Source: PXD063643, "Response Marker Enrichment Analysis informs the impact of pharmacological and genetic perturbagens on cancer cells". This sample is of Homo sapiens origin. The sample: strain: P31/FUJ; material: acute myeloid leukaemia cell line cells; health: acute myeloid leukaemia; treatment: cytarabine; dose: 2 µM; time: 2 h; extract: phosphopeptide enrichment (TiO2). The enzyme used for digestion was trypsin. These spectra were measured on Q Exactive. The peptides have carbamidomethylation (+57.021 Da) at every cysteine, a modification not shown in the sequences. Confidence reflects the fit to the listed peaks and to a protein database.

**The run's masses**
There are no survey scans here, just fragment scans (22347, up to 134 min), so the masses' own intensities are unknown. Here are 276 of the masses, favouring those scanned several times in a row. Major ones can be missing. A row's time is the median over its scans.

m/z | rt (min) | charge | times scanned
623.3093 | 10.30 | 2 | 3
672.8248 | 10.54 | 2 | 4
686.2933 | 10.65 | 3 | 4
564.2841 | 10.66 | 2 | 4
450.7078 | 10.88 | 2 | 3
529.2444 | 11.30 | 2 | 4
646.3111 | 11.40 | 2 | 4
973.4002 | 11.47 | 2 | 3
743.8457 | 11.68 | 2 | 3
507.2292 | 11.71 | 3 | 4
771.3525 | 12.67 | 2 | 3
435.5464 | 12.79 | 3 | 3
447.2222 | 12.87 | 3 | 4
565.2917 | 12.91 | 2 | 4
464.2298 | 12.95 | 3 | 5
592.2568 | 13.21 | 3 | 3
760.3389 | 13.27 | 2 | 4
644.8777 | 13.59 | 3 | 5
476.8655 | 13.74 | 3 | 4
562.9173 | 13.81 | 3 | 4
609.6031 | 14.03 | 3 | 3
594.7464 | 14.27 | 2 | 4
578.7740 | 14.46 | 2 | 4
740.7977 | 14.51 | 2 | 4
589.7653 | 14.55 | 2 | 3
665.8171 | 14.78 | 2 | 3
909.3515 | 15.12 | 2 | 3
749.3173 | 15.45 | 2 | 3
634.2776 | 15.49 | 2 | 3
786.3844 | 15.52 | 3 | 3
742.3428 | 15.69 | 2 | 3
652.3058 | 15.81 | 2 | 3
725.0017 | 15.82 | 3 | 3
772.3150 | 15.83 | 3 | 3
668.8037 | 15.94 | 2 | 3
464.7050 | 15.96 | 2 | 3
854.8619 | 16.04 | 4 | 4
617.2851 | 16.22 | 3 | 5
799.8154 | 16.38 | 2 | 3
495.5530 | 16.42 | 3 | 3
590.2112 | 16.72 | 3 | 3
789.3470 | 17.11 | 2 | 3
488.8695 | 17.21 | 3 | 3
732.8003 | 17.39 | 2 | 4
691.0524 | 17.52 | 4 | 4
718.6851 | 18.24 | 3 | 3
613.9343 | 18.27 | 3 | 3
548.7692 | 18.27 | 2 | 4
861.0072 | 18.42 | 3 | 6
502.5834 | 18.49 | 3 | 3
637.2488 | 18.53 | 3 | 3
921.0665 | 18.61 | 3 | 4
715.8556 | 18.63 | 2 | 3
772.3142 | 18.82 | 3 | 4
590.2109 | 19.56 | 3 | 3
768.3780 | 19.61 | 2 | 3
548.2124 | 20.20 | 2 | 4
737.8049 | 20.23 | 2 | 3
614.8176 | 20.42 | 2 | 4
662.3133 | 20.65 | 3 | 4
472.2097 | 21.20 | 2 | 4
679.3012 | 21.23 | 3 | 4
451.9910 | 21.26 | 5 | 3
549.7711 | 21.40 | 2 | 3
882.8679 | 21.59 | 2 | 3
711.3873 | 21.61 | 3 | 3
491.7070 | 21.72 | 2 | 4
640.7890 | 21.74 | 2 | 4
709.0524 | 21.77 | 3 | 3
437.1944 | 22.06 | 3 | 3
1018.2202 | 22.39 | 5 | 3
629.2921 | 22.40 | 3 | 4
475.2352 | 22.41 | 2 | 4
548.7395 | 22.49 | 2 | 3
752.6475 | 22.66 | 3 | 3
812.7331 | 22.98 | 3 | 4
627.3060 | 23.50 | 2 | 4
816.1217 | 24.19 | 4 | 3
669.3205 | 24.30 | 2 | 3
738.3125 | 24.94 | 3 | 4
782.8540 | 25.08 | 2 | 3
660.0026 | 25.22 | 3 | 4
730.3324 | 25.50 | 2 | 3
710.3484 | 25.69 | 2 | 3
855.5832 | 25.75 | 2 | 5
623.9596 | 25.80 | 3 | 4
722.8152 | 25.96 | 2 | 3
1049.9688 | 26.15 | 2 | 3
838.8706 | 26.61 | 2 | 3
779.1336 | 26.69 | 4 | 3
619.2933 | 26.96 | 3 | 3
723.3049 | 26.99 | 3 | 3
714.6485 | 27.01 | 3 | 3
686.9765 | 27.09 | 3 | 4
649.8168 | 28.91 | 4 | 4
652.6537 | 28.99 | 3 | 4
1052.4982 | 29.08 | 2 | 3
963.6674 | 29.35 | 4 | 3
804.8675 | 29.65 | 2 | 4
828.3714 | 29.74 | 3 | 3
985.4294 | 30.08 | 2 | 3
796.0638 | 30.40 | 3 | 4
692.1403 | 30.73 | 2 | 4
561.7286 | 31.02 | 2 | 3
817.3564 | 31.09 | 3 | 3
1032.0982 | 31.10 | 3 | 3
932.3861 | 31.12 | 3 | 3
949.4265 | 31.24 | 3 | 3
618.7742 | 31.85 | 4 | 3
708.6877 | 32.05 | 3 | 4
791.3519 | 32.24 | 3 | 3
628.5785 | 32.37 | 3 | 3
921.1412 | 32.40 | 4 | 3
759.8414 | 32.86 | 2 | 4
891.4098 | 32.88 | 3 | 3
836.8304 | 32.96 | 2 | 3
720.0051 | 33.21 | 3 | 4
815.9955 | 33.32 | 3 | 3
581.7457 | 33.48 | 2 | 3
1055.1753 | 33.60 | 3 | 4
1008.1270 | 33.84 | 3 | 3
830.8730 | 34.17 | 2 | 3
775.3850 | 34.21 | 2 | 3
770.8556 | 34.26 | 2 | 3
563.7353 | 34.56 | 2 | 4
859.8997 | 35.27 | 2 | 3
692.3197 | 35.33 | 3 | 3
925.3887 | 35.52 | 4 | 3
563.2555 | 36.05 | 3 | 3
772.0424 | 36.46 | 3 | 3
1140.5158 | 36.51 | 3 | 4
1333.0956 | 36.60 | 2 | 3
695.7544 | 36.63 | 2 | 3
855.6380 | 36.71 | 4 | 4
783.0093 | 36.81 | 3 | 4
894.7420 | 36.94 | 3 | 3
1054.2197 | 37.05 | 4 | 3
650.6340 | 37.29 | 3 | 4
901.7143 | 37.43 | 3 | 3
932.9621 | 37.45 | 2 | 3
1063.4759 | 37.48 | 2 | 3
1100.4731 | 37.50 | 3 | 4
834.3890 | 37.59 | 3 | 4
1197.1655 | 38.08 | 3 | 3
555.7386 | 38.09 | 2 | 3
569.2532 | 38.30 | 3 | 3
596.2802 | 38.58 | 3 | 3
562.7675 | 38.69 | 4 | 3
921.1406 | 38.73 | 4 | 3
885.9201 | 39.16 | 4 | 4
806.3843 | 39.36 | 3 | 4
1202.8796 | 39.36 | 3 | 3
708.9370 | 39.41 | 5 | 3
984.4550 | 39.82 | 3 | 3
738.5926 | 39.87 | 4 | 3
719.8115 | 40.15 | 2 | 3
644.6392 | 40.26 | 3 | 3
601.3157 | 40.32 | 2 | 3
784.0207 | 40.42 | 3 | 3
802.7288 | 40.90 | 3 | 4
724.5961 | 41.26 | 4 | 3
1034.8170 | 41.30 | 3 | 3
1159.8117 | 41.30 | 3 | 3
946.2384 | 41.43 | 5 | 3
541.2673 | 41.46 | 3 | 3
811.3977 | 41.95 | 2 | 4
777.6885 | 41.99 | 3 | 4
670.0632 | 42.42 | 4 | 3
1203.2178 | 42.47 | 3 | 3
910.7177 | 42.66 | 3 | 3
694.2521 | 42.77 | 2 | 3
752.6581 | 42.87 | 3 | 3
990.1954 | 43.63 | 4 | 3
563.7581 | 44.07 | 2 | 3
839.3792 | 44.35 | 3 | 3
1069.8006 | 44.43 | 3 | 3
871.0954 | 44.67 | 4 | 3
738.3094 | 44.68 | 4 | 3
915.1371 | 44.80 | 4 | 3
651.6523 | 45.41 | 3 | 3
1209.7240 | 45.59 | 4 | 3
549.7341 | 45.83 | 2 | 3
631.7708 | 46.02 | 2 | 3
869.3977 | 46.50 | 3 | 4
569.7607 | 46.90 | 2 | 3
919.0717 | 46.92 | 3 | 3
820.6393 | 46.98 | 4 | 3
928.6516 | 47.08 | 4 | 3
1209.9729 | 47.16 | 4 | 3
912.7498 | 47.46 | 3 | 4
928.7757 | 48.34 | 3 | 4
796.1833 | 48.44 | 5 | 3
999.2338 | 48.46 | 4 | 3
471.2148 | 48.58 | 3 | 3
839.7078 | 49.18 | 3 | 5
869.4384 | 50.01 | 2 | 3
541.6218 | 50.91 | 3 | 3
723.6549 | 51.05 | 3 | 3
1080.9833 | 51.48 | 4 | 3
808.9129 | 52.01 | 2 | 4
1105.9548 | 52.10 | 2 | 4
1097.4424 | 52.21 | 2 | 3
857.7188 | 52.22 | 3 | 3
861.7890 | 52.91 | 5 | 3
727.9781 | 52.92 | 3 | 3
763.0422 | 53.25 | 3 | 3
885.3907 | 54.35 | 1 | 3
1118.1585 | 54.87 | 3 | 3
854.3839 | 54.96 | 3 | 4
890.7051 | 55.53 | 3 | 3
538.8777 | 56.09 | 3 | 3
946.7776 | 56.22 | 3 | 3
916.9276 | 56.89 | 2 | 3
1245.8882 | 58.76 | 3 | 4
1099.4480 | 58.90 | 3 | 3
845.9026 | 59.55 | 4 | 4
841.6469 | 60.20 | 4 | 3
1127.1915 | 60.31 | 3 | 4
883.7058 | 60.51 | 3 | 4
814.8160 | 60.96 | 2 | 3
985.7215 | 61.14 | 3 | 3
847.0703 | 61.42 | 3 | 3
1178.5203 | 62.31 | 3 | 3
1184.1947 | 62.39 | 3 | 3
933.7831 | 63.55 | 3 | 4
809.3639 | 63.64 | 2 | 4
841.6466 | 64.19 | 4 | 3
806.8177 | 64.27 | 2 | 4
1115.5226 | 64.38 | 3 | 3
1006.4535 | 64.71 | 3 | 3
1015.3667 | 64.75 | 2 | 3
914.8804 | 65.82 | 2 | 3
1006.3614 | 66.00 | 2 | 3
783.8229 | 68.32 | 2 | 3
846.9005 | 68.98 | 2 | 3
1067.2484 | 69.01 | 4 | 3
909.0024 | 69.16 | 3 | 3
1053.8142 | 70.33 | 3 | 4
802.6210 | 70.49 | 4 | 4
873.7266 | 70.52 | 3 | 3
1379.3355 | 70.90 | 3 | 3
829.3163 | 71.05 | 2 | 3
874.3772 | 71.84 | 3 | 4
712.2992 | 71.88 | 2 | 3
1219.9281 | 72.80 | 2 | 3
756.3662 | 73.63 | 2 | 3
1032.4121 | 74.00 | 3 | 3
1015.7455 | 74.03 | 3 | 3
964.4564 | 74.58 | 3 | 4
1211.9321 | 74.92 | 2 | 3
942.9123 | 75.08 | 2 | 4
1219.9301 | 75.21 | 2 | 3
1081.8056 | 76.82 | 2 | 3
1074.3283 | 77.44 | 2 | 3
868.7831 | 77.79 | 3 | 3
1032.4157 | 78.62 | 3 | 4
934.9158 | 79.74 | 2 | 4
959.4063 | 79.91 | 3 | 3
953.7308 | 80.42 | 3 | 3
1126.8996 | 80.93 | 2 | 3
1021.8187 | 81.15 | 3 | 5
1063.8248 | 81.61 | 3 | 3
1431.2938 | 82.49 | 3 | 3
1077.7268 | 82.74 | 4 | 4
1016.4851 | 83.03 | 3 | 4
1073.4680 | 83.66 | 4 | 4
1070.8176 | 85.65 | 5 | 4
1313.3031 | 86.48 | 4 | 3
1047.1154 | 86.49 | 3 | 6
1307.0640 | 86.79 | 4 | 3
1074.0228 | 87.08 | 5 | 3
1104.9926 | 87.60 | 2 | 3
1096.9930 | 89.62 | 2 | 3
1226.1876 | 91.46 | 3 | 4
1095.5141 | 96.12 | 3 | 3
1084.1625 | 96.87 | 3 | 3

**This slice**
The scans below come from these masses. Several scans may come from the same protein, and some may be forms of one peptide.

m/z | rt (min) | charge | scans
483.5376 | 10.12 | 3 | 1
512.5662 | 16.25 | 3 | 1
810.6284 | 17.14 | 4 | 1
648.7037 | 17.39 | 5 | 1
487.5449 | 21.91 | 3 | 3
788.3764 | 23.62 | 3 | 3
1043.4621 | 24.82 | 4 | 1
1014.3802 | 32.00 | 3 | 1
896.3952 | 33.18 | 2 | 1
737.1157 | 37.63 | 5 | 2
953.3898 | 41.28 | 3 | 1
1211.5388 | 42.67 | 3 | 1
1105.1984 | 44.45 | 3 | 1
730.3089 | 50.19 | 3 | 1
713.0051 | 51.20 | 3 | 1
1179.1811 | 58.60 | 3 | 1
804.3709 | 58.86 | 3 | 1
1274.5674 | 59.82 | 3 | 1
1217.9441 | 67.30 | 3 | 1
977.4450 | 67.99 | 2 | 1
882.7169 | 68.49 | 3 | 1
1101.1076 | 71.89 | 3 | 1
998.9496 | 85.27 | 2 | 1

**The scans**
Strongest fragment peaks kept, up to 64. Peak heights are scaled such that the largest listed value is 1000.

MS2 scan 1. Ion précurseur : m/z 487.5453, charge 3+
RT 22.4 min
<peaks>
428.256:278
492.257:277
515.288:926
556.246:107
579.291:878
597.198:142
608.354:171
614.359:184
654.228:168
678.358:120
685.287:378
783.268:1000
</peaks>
Potential peptides:
* SRS[+79.9663]GEGEVSGLM[+15.9949]R - 0.65
* S[+79.9663]RSGEGEVSGLM[+15.9949]R - 0.25
From: Transcription intermediary factor 1-beta (TRIM28, Q13263)
Interpreted peaks, taking the likeliest candidate: y4 at 492.26; y5 at 579.29; y6 at 678.36; b5 at 597.20; b6 at 654.23; b7 at 783.27; y6-CH4SO at 614.36; b6-H3PO4 at 556.25; b7-H3PO4 at 685.29

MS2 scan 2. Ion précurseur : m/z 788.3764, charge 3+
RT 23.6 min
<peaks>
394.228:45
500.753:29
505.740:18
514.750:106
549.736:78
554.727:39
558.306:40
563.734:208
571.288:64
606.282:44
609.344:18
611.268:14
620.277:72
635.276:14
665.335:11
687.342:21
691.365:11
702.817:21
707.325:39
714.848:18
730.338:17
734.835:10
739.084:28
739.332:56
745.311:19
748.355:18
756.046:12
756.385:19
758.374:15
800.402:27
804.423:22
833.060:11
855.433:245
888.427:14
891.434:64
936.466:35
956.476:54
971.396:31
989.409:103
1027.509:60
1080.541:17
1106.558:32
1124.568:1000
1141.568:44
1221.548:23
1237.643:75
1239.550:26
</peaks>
Potential peptides:
* RPAS[+79.9663]PSSPEHLPATPAESPAQR - 0.85
* RPASPSS[+79.9663]PEHLPATPAESPAQR - 0.10
From: Sin3 histone deacetylase corepressor complex component SDS3 (SUDS3, Q9H7L9)
Interpreted peaks, taking the likeliest candidate: y5 at 558.31; y6 at 687.34; y7 at 758.37; y8 at 855.43; y9 at 956.48; y10 at 1027.51; y11 at 1124.57; y12 at 1237.64; y18^2+ at 936.47; b9 at 989.41; b10^2+ at 563.73; b11 at 1239.55; b11^2+ at 620.28; y10-NH3^2+ at 505.74; y11-H2O at 1106.56; b7-H3PO4 at 665.34; b7-H2O at 745.31; b9-H3PO4 at 891.43; b9-H2O at 971.40; b10-H3PO4^2+ at 514.75; b10-H2O^2+ at 554.73; b11-H3PO4 at 1141.57; b11-H2O at 1221.55; b11-H3PO4^2+ at 571.29; b11-H2O^2+ at 611.27; int PSSPEH at 635.28

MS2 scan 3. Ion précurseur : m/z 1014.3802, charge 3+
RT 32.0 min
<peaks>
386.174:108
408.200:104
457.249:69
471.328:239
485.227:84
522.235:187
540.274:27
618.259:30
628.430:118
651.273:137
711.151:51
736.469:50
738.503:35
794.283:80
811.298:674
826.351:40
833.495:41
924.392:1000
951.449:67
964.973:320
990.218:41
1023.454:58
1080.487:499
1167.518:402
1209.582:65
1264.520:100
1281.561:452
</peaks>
Potential peptides:
* VNDGVCDCCDGTDEYNSGVICENTCK - 0.90
From: Glucosidase 2 subunit beta (PRKCSH, P14314)
Interpreted peaks: y4 at 522.24; y5 at 651.27; y6 at 811.30; y7 at 924.39; y8 at 1023.45; y9 at 1080.49; y10 at 1167.52; y11 at 1281.56; b4 at 386.17; b5 at 485.23; y6-NH3 at 794.28; y11-NH3 at 1264.52

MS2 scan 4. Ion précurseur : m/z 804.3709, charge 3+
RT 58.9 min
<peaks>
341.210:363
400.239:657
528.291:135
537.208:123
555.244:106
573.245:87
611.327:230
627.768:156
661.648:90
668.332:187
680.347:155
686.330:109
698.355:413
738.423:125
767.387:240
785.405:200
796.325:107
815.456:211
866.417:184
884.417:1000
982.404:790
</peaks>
Potential peptides:
* ENLTDLVVDTDTLGEST[+79.9663]QPQR - 0.80
* ENLTDLVVDTDTLGES[+79.9663]TQPQR - 0.10
From: Mediator of DNA damage checkpoint protein 1 (MDC1, Q14676)
Interpreted peaks, taking the likeliest candidate: y4 at 528.29; y6 at 796.33; y8 at 982.40; b5 at 573.25; b6 at 686.33; b7 at 785.41; y5-H3PO4 at 611.33; y6-H3PO4 at 698.36; y8-H3PO4 at 884.42; b5-H2O at 555.24; b6-H2O at 668.33; b7-H2O at 767.39

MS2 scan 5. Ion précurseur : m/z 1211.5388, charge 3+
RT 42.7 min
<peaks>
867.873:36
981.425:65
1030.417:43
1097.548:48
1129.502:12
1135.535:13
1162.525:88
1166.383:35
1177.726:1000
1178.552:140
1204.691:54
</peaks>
Potential peptides:
* QEPVKTEMGPPPS[+79.9663]PASTCSDASSIASSASMPYKR isolated at M+1 - 0.20
* QEPVKTEMGPPPSPASTCS[+79.9663]DASSIASSASMPYKR isolated at M+1 - 0.05
* QEPVKTEMGPPPSPASTCSDAS[+79.9663]SIASSASMPYKR isolated at M+1 - 0.05
* QEPVKTEMGPPPSPAS[+79.9663]TCSDASSIASSASMPYKR isolated at M+1 - 0.05
* another sequence or form - 0.65
From: E3 ubiquitin-protein ligase UBR5 (UBR5, O95071), if the peptide is right
Interpreted peaks, taking the likeliest candidate: b10 at 1097.55; b23-H3PO4^2+ at 1162.53; precursor-H3PO4^3+ at 1178.55

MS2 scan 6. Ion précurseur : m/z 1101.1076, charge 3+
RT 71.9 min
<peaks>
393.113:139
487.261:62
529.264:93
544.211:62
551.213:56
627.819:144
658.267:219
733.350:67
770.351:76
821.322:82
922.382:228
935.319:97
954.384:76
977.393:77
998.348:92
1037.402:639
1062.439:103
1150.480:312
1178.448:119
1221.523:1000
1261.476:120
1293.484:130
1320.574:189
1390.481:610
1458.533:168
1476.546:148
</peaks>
Potential peptides:
* S[+79.9663]PQPPAEEDEDDFDDTLVAIDTYNCDLH - 0.90
From: Heterogeneous nuclear ribonucleoprotein U-like protein 1 (HNRNPUL1, Q9BUJ2)
Interpreted peaks: y4 at 544.21; y6 at 821.32; y7 at 922.38; y8 at 1037.40; y9 at 1150.48; y10 at 1221.52; y11 at 1320.57; b3 at 393.11; b6 at 658.27; b12 at 1390.48; b10-H3PO4 at 1062.44

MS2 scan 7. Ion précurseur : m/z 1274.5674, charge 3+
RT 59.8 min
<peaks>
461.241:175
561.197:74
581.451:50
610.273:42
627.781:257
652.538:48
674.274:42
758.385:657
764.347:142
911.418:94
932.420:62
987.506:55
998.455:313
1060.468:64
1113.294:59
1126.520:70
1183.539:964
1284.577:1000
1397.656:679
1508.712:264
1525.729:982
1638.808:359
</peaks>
Potential peptides:
* STST[+79.9663]PNVHM[+15.9949]VSTTAPM[+15.9949]DSNLIQLTGQSFSTDAAGSR - 0.25
* S[+79.9663]TSTPNVHM[+15.9949]VSTTAPM[+15.9949]DSNLIQLTGQSFSTDAAGSR - 0.15
* STS[+79.9663]TPNVHM[+15.9949]VSTTAPM[+15.9949]DSNLIQLTGQSFSTDAAGSR - 0.10
* STSTPNVHM[+15.9949]VS[+79.9663]TTAPM[+15.9949]DSNLIQLTGQSFSTDAAGSR - 0.10
* another sequence or form - 0.40
From: Serine/threonine-protein kinase A-Raf (ARAF, P10398), if the peptide is right
Interpreted peaks, taking the likeliest candidate: y5 at 461.24; y8 at 764.35; y9 at 911.42; y10 at 998.46; y11 at 1126.52; y12 at 1183.54; y13 at 1284.58; y14 at 1397.66; y15 at 1525.73; y16 at 1638.81; y15-NH3 at 1508.71; int PM[+15.9949]DSN at 561.20

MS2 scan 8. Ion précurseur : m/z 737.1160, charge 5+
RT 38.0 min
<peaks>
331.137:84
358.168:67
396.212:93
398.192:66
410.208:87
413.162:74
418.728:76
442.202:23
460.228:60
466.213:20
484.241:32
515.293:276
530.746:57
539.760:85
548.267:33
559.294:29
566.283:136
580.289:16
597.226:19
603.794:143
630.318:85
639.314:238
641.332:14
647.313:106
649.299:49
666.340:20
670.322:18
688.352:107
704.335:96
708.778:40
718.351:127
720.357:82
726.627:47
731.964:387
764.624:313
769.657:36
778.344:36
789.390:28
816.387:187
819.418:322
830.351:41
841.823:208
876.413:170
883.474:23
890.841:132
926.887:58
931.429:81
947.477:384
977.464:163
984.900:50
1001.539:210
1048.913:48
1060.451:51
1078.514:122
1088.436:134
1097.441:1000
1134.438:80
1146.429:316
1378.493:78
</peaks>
Potential peptides:
* M[+15.9949]LPHAPGVQMQAIPEDAVHEDS[+79.9663]GDEDGEDPDKR - 0.99
From: Histone deacetylase 2 (HDAC2, Q92769)
Interpreted peaks: y4 at 515.29; y5 at 630.32; y7 at 816.39; y8 at 931.43; y8^2+ at 466.21; y9 at 1060.45; y20^2+ at 1146.43; y20^3+ at 764.62; b5 at 566.28; b7 at 720.36; b8 at 819.42; b8^2+ at 410.21; b9 at 947.48; b10 at 1078.51; b10^2+ at 539.76; b11^2+ at 603.79; b12^2+ at 639.31; y13-H3PO4^2+ at 708.78; y15-H3PO4^2+ at 841.82; y17-H3PO4^2+ at 926.89; y19-H3PO4^2+ at 1048.91; y20-H3PO4^2+ at 1097.44; b5-H2O at 548.27; b9-CH4SO at 883.47; int PHAPG at 460.23; int PEDAVH at 649.30

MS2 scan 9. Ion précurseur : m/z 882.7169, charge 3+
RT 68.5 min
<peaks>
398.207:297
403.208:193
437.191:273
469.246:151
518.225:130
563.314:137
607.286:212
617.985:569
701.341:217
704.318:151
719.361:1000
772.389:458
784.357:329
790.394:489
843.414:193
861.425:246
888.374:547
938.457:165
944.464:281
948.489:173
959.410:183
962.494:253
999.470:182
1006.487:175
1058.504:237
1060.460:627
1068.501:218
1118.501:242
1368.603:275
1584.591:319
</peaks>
Potential peptides:
* LCYVALDFEQEM[+15.9949]ATAASS[+79.9663]SSLEK - 0.45
* LCYVALDFEQEM[+15.9949]ATAAS[+79.9663]SSSLEK - 0.20
* LCYVALDFEQEM[+15.9949]ATAASSS[+79.9663]SLEK - 0.10
* LCYVALDFEQEM[+15.9949]ATAASSSS[+79.9663]LEK - 0.10
From: Actin, cytoplasmic 2 (ACTG1, P63261) (or a close relative)
Interpreted peaks, taking the likeliest candidate: y5 at 563.31; y8 at 888.37; y9 at 959.41; y10 at 1060.46; b3 at 437.19; b5 at 607.29; b11 at 1368.60; y7-H3PO4 at 719.36; y8-H3PO4 at 790.39; y9-H3PO4 at 861.43; y10-H3PO4 at 962.49

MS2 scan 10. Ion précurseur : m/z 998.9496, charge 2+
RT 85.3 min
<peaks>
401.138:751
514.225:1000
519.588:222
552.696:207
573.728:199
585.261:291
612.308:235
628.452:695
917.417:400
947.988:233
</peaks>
Potential peptides:
* [+43.0058]-NENLAANFLLSQNFDDE - 0.40
* another sequence or form - 0.60
From: UV excision repair protein RAD23 homolog A (RAD23A, P54725), if the peptide is right
Interpreted peaks: b3 at 401.14; b4 at 514.23; b5 at 585.26; b8 at 917.42

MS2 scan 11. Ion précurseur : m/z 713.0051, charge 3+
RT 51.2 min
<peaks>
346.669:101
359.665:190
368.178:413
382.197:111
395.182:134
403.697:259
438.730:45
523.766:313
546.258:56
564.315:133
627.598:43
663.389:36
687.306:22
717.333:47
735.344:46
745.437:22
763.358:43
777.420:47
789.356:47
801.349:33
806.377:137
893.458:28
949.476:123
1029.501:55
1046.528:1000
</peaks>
Potential peptides:
* IIS[+79.9663]KGTKDS[+79.9663]PSVCSNLAAK isolated at M+1 - 0.25
* IISKGT[+79.9663]KDS[+79.9663]PSVCSNLAAK isolated at M+1 - 0.10
* IIS[+79.9663]KGT[+79.9663]KDSPSVCSNLAAK isolated at M+1 - 0.05
* another sequence or form - 0.60
From: Zinc finger CCCH domain-containing protein 7B (ZC3H7B, Q9UGR2), if the peptide is right
Interpreted peaks, taking the likeliest candidate: y7^2+ at 382.20; y9 at 949.48; y10 at 1046.53; y10^2+ at 523.77; b12^2+ at 687.31; y10-NH3 at 1029.50

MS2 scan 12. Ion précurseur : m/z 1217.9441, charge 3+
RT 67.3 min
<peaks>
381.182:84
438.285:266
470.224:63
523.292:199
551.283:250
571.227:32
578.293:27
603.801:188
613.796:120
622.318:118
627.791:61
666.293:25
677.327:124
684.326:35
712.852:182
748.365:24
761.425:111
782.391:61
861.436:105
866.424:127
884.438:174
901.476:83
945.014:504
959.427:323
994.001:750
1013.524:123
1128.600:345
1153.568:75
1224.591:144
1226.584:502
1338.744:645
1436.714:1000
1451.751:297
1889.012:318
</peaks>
Potential peptides:
* TVLGPDTAEPATAEAAVAPPDAGLPLPGLPAEGS[+79.9663]PPPK - 0.60
* another sequence or form - 0.40
From: A-kinase anchor protein 1, mitochondrial (AKAP1, Q92667), if the peptide is right
Interpreted peaks: y9 at 959.43; y12 at 1226.58; y12^2+ at 613.80; y14 at 1436.71; y20^2+ at 994.00; b9 at 884.44; b12 at 1153.57; y9-H3PO4 at 861.44; y12-H3PO4 at 1128.60; y14-H3PO4 at 1338.74; y20-H3PO4 at 1889.01; y20-H3PO4^2+ at 945.01; b9-H2O at 866.42; int PATAE at 470.22; int PPDAGL at 551.28

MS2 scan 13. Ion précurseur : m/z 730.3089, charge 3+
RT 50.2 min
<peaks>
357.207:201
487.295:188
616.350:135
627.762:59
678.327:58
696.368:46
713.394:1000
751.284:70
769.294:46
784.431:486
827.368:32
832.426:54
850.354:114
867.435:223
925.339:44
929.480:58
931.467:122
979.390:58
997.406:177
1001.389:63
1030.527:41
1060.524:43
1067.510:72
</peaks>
Potential peptides:
* AYS[+79.9663]FCGTVEYM[+15.9949]APEVVNR - 0.55
* AYSFCGT[+79.9663]VEYM[+15.9949]APEVVNR - 0.30
From: Ribosomal protein S6 kinase alpha-1 (RPS6KA1, Q15418) (or a close relative)
Interpreted peaks, taking the likeliest candidate: y4 at 487.30; y5 at 616.35; y6 at 713.39; y6^2+ at 357.21; y7 at 784.43; y8 at 931.47; y6-NH3 at 696.37; y9-CH4SO at 1030.53; b7-H3PO4 at 769.29; b9-H3PO4 at 997.41

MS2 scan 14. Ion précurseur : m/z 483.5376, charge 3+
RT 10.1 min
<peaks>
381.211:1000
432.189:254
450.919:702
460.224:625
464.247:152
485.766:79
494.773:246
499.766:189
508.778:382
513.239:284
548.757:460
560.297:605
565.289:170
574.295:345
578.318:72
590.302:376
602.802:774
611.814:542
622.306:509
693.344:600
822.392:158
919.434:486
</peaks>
Potential peptides:
* S[+79.9663]FSQPEAGGSHHK - 0.80
* SFS[+79.9663]QPEAGGSHHK - 0.10
From: Heterogeneous nuclear ribonucleoprotein L-like (HNRNPLL, Q8WVV9)
Interpreted peaks, taking the likeliest candidate: y5 at 565.29; y6 at 622.31; y7 at 693.34; y8 at 822.39; y9 at 919.43; y9^2+ at 460.22; b4-H3PO4 at 432.19

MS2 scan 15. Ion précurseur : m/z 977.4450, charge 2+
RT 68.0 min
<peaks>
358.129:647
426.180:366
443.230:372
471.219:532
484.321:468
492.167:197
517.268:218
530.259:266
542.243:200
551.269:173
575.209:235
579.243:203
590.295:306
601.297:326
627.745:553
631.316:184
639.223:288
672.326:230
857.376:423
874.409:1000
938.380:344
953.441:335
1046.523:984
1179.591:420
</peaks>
Potential peptides:
* NENLAANFLLSQNFDDE - 0.90
From: UV excision repair protein RAD23 homolog A (RAD23A, P54725)
Interpreted peaks: y5 at 639.22; b3 at 358.13; b4 at 471.22; b8 at 874.41; b8-NH3 at 857.38

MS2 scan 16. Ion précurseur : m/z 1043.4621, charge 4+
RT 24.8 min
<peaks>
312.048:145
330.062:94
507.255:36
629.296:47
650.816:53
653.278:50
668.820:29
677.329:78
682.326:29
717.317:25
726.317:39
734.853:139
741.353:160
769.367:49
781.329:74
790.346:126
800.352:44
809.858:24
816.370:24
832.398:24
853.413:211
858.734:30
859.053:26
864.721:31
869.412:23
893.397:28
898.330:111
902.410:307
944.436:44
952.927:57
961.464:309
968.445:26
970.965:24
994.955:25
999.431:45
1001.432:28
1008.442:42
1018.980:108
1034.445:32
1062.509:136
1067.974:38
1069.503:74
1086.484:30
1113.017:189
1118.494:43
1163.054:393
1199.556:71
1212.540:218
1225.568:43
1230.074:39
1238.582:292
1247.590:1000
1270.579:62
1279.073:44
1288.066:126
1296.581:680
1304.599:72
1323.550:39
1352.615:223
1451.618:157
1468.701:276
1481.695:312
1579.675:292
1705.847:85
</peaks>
Potential peptides:
* T[+79.9663]QSEESRPQSLQQPATSTTETPAS[+79.9663]PAHTTPQTQSTSGR - 0.40
* TQS[+79.9663]EESRPQSLQQPATSTTETPAS[+79.9663]PAHTTPQTQSTSGR - 0.25
* TQSEES[+79.9663]RPQSLQQPATSTTETPAS[+79.9663]PAHTTPQTQSTSGR - 0.20
* another sequence or form - 0.15
From: Cyclic AMP-dependent transcription factor ATF-2 (ATF2, P15336)
Interpreted peaks, taking the likeliest candidate: y5 at 507.26; y9 at 961.46; y10 at 1062.51; y12^2+ at 650.82; y14 at 1468.70; y14^2+ at 734.85; y17^2+ at 902.41; y18^2+ at 952.93; y20^2+ at 1067.97; y21^2+ at 1118.49; y23^2+ at 1212.54; y25^2+ at 1296.58; y25^3+ at 864.72; b7 at 898.33; b11 at 1323.55; b12 at 1451.62; b12^2+ at 726.32; b13 at 1579.68; b13^2+ at 790.35; y9-NH3 at 944.44; y15-H3PO4^2+ at 769.37; y15-NH3^2+ at 809.86; y17-H3PO4 at 1705.85; y17-H3PO4^2+ at 853.41; y17-H2O^2+ at 893.40; y19-H3PO4^2+ at 968.45; y19-H2O^2+ at 1008.44; y21-H3PO4^2+ at 1069.50; y22-H3PO4^2+ at 1113.02; y25-H3PO4^2+ at 1247.59; y25-NH3^2+ at 1288.07; b7-H3PO4 at 800.35; b11-H3PO4 at 1225.57; b11-H2O^2+ at 653.28; b12-H3PO4^2+ at 677.33; b12-H2O^2+ at 717.32; b13-H3PO4 at 1481.70; b13-H3PO4^2+ at 741.35; b13-H2O^2+ at 781.33; precursor-H3PO4^4+ at 1018.98

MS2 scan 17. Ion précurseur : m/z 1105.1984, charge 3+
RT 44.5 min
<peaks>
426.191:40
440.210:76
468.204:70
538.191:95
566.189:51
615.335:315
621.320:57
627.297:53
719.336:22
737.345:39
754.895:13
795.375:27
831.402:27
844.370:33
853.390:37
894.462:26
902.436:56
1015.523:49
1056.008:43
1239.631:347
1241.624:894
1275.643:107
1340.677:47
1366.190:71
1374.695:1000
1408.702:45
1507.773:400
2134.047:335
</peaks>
Potential peptides:
* SDS[+79.9663]PVPTAPTSGGPKPSTASAVPELATDPELEK - 0.75
* S[+79.9663]DSPVPTAPTSGGPKPSTASAVPELATDPELEK - 0.15
From: N(6)-adenosine-methyltransferase catalytic subunit METTL3 (METTL3, Q86U44)
Interpreted peaks, taking the likeliest candidate: y5 at 615.34; y7 at 831.40; y8 at 902.44; y9 at 1015.52; y11 at 1241.62; y11^2+ at 621.32; y12 at 1340.68; y26^2+ at 1275.64; y28^2+ at 1374.70; b5 at 566.19; y28-NH3^2+ at 1366.19; b5-H3PO4 at 468.20; b8-H3PO4 at 737.35; a5 at 538.19; int PELATD at 627.30

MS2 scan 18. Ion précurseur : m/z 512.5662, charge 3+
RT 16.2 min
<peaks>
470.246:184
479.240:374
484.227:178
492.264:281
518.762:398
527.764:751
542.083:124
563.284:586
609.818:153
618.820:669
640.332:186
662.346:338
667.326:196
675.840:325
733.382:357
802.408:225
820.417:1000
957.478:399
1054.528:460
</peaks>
Potential peptides:
* SNS[+79.9663]LPHSAVSNAGSK - 0.95
From: WD repeat-containing protein 20 (WDR20, Q8TBZ3)
Interpreted peaks: y6 at 563.28; y7 at 662.35; y8 at 733.38; y9 at 820.42; y10 at 957.48; y10^2+ at 479.24; y11 at 1054.53; y11^2+ at 527.76; y9-H2O at 802.41; y11-H2O^2+ at 518.76; y13-H3PO4^2+ at 618.82; y14-H3PO4^2+ at 675.84

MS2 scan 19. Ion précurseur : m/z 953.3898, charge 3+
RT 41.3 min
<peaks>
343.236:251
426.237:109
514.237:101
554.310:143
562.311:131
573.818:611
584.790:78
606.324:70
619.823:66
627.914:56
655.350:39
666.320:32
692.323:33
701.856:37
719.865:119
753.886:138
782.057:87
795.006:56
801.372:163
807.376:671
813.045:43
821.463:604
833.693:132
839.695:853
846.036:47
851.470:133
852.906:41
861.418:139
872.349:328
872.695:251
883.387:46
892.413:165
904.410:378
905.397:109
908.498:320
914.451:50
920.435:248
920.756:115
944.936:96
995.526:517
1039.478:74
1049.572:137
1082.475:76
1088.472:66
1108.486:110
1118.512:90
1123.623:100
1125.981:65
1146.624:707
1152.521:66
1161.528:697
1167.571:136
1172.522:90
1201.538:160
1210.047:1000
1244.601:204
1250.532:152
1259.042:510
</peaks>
Potential peptides:
* DQPPFGDS[+79.9663]DDS[+79.9663]VEADKSSPGIHLER - 0.99
From: Mediator of DNA damage checkpoint protein 1 (MDC1, Q14676)
Interpreted peaks: y4 at 554.31; y7 at 821.46; y8 at 908.50; y9 at 995.53; y10 at 1123.62; y10^2+ at 562.31; y11^2+ at 619.82; y12^2+ at 655.35; y13^2+ at 719.87; y15^2+ at 852.91; y16-H3PO4^2+ at 861.42; y20-H3PO4^2+ at 1088.47; y22-H2O^2+ at 1250.53; y23-H3PO4^2+ at 1259.04

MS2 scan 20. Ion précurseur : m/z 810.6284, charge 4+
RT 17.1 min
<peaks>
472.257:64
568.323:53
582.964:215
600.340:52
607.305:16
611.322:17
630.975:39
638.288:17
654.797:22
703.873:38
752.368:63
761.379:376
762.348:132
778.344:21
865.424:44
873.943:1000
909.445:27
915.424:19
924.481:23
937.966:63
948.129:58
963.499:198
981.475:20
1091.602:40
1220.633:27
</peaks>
Potential peptides:
* SNVVS[+79.9663]PTKNEDNGAPENSVEKPHEKPEAR - 0.60
* S[+79.9663]NVVSPTKNEDNGAPENSVEKPHEKPEAR - 0.20
* SNVVSPT[+79.9663]KNEDNGAPENSVEKPHEKPEAR - 0.05
From: La-related protein 4 (LARP4, Q71RC2)
Interpreted peaks, taking the likeliest candidate: y4 at 472.26; y5 at 600.34; y8 at 963.50; y9 at 1091.60; y10 at 1220.63; y12^2+ at 703.87; y15^2+ at 873.94; y15^3+ at 582.96; y16^2+ at 909.45; y17^2+ at 937.97; y13-NH3^2+ at 752.37; y15-NH3^2+ at 865.42

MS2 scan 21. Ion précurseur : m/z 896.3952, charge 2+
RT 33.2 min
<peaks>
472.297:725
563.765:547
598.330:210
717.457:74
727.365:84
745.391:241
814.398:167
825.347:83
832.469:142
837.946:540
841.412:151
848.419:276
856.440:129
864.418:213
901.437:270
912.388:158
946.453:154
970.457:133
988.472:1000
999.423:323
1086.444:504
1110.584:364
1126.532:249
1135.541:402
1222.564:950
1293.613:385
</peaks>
Potential peptides:
* IASEASFSSSEGS[+79.9663]PLSR - 0.90
* IASEASFSSS[+79.9663]EGSPLSR - 0.10
From: Centrosomal protein kizuna (KIZ, Q2M2Z5)
Interpreted peaks, taking the likeliest candidate: y4 at 472.30; y7 at 825.35; y8 at 912.39; y9 at 999.42; y10 at 1086.44; y6-H3PO4 at 598.33; y7-H3PO4 at 727.37; y8-H3PO4 at 814.40; y9-H3PO4 at 901.44; y10-H3PO4 at 988.47; y11-H3PO4 at 1135.54; y12-H3PO4 at 1222.56; y13-H3PO4 at 1293.61

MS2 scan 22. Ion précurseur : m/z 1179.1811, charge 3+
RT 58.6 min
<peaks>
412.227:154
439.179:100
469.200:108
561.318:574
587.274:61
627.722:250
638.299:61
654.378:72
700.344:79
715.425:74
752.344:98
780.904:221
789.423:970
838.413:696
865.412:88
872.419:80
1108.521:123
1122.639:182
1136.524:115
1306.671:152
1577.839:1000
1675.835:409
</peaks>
Potential peptides:
* VEMGTS[+79.9663]SQNDVDMSWIPQETLNQINKAS[+79.9663]PR - 0.15
* VEMGTSS[+79.9663]QNDVDMSWIPQETLNQINKAS[+79.9663]PR - 0.15
* VEMGTSSQNDVDMS[+79.9663]WIPQETLNQINKAS[+79.9663]PR - 0.15
* VEMGT[+79.9663]SSQNDVDMSWIPQETLNQINKAS[+79.9663]PR - 0.10
* another sequence or form - 0.45
From: Translocon-associated protein subunit alpha (SSR1, P43307), if the peptide is right
Interpreted peaks, taking the likeliest candidate: y5 at 638.30; y6 at 752.34; y14 at 1675.84; y14^2+ at 838.41; y4-H3PO4 at 412.23; y6-H3PO4 at 654.38; y10-H3PO4 at 1122.64; y14-H3PO4 at 1577.84; y14-H3PO4^2+ at 789.42

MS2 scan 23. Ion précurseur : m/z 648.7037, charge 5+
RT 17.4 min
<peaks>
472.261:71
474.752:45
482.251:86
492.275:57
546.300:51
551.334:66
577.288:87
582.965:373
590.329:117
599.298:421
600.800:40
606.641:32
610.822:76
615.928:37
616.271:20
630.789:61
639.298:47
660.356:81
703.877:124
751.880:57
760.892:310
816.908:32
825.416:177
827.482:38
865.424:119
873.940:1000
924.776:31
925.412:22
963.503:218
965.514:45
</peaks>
Potential peptides:
* SNVVS[+79.9663]PTKNEDNGAPENSVEKPHEKPEAR - 0.55
* S[+79.9663]NVVSPTKNEDNGAPENSVEKPHEKPEAR - 0.30
* another sequence or form - 0.15
From: La-related protein 4 (LARP4, Q71RC2)
Interpreted peaks, taking the likeliest candidate: y8 at 963.50; y8^2+ at 482.25; y9^2+ at 546.30; y10^2+ at 610.82; y11^2+ at 660.36; y12^2+ at 703.88; y13^2+ at 760.89; y14^2+ at 825.42; y15^2+ at 873.94; y15^3+ at 582.97; y16^3+ at 606.64; y13-H2O^2+ at 751.88; y14-NH3^2+ at 816.91; y15-NH3^2+ at 865.42

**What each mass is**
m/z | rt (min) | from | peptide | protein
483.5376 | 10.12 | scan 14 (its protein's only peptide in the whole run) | S[+79.9663]FSQPEAGGSHHK (site uncertain) | HNRNPLL (rests on one peptide)
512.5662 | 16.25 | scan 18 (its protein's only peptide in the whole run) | SNS[+79.9663]LPHSAVSNAGSK | WDR20 (rests on one peptide)
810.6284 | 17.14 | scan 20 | SNVVS[+79.9663]PTKNEDNGAPENSVEKPHEKPEAR (site uncertain) | LARP4
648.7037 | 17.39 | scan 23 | SNVVS[+79.9663]PTKNEDNGAPENSVEKPHEKPEAR (site uncertain) | LARP4
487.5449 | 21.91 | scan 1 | SRS[+79.9663]GEGEVSGLM[+15.9949]R (site uncertain) | TRIM28
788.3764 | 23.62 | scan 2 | RPAS[+79.9663]PSSPEHLPATPAESPAQR (site uncertain) | SUDS3
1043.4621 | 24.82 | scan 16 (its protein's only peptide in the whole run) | T[+79.9663]QSEESRPQSLQQPATSTTETPAS[+79.9663]PAHTTPQTQSTSGR (site uncertain) | ATF2 (rests on one peptide)
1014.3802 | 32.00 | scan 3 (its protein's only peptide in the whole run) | VNDGVCDCCDGTDEYNSGVICENTCK | PRKCSH (rests on one peptide)
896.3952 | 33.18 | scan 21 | IASEASFSSSEGS[+79.9663]PLSR (site uncertain) | KIZ
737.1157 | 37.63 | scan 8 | M[+15.9949]LPHAPGVQMQAIPEDAVHEDS[+79.9663]GDEDGEDPDKR | HDAC2
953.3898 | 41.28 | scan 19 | DQPPFGDS[+79.9663]DDS[+79.9663]VEADKSSPGIHLER | MDC1
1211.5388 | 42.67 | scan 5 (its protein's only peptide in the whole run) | QEPVKTEMGPPPS[+79.9663]PASTCSDASSIASSASMPYKR isolated at M+1 (only a guess) | UBR5, if the peptide is right (rests on one peptide)
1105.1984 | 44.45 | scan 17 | SDS[+79.9663]PVPTAPTSGGPKPSTASAVPELATDPELEK (site uncertain) | METTL3
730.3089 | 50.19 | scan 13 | AYS[+79.9663]FCGTVEYM[+15.9949]APEVVNR (site uncertain) | RPS6KA1 (or a close relative)
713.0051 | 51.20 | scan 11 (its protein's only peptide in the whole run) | IIS[+79.9663]KGTKDS[+79.9663]PSVCSNLAAK isolated at M+1 (only a guess) | ZC3H7B, if the peptide is right (rests on one peptide)
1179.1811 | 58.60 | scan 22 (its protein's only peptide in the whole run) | VEMGTS[+79.9663]SQNDVDMSWIPQETLNQINKAS[+79.9663]PR (only a guess) | SSR1, if the peptide is right (rests on one peptide)
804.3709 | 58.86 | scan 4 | ENLTDLVVDTDTLGEST[+79.9663]QPQR (site uncertain) | MDC1
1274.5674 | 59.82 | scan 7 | STST[+79.9663]PNVHM[+15.9949]VSTTAPM[+15.9949]DSNLIQLTGQSFSTDAAGSR (only a guess) | ARAF, if the peptide is right
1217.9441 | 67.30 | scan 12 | TVLGPDTAEPATAEAAVAPPDAGLPLPGLPAEGS[+79.9663]PPPK (uncertain) | AKAP1, if the peptide is right
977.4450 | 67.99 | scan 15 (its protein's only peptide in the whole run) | NENLAANFLLSQNFDDE | RAD23A (rests on one peptide)
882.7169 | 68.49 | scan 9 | LCYVALDFEQEM[+15.9949]ATAASS[+79.9663]SSLEK (site uncertain) | ACTG1 (or a close relative)
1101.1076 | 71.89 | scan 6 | S[+79.9663]PQPPAEEDEDDFDDTLVAIDTYNCDLH | HNRNPUL1
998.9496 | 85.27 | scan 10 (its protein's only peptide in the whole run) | [+43.0058]-NENLAANFLLSQNFDDE (only a guess) | RAD23A, if the peptide is right (rests on one peptide)

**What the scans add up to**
- Scans 4 and 19: 2 peptides of Mediator of DNA damage checkpoint protein 1 (MDC1, Q14676). These scans cover residues 488-512 and 643-663 of its 2089 residues.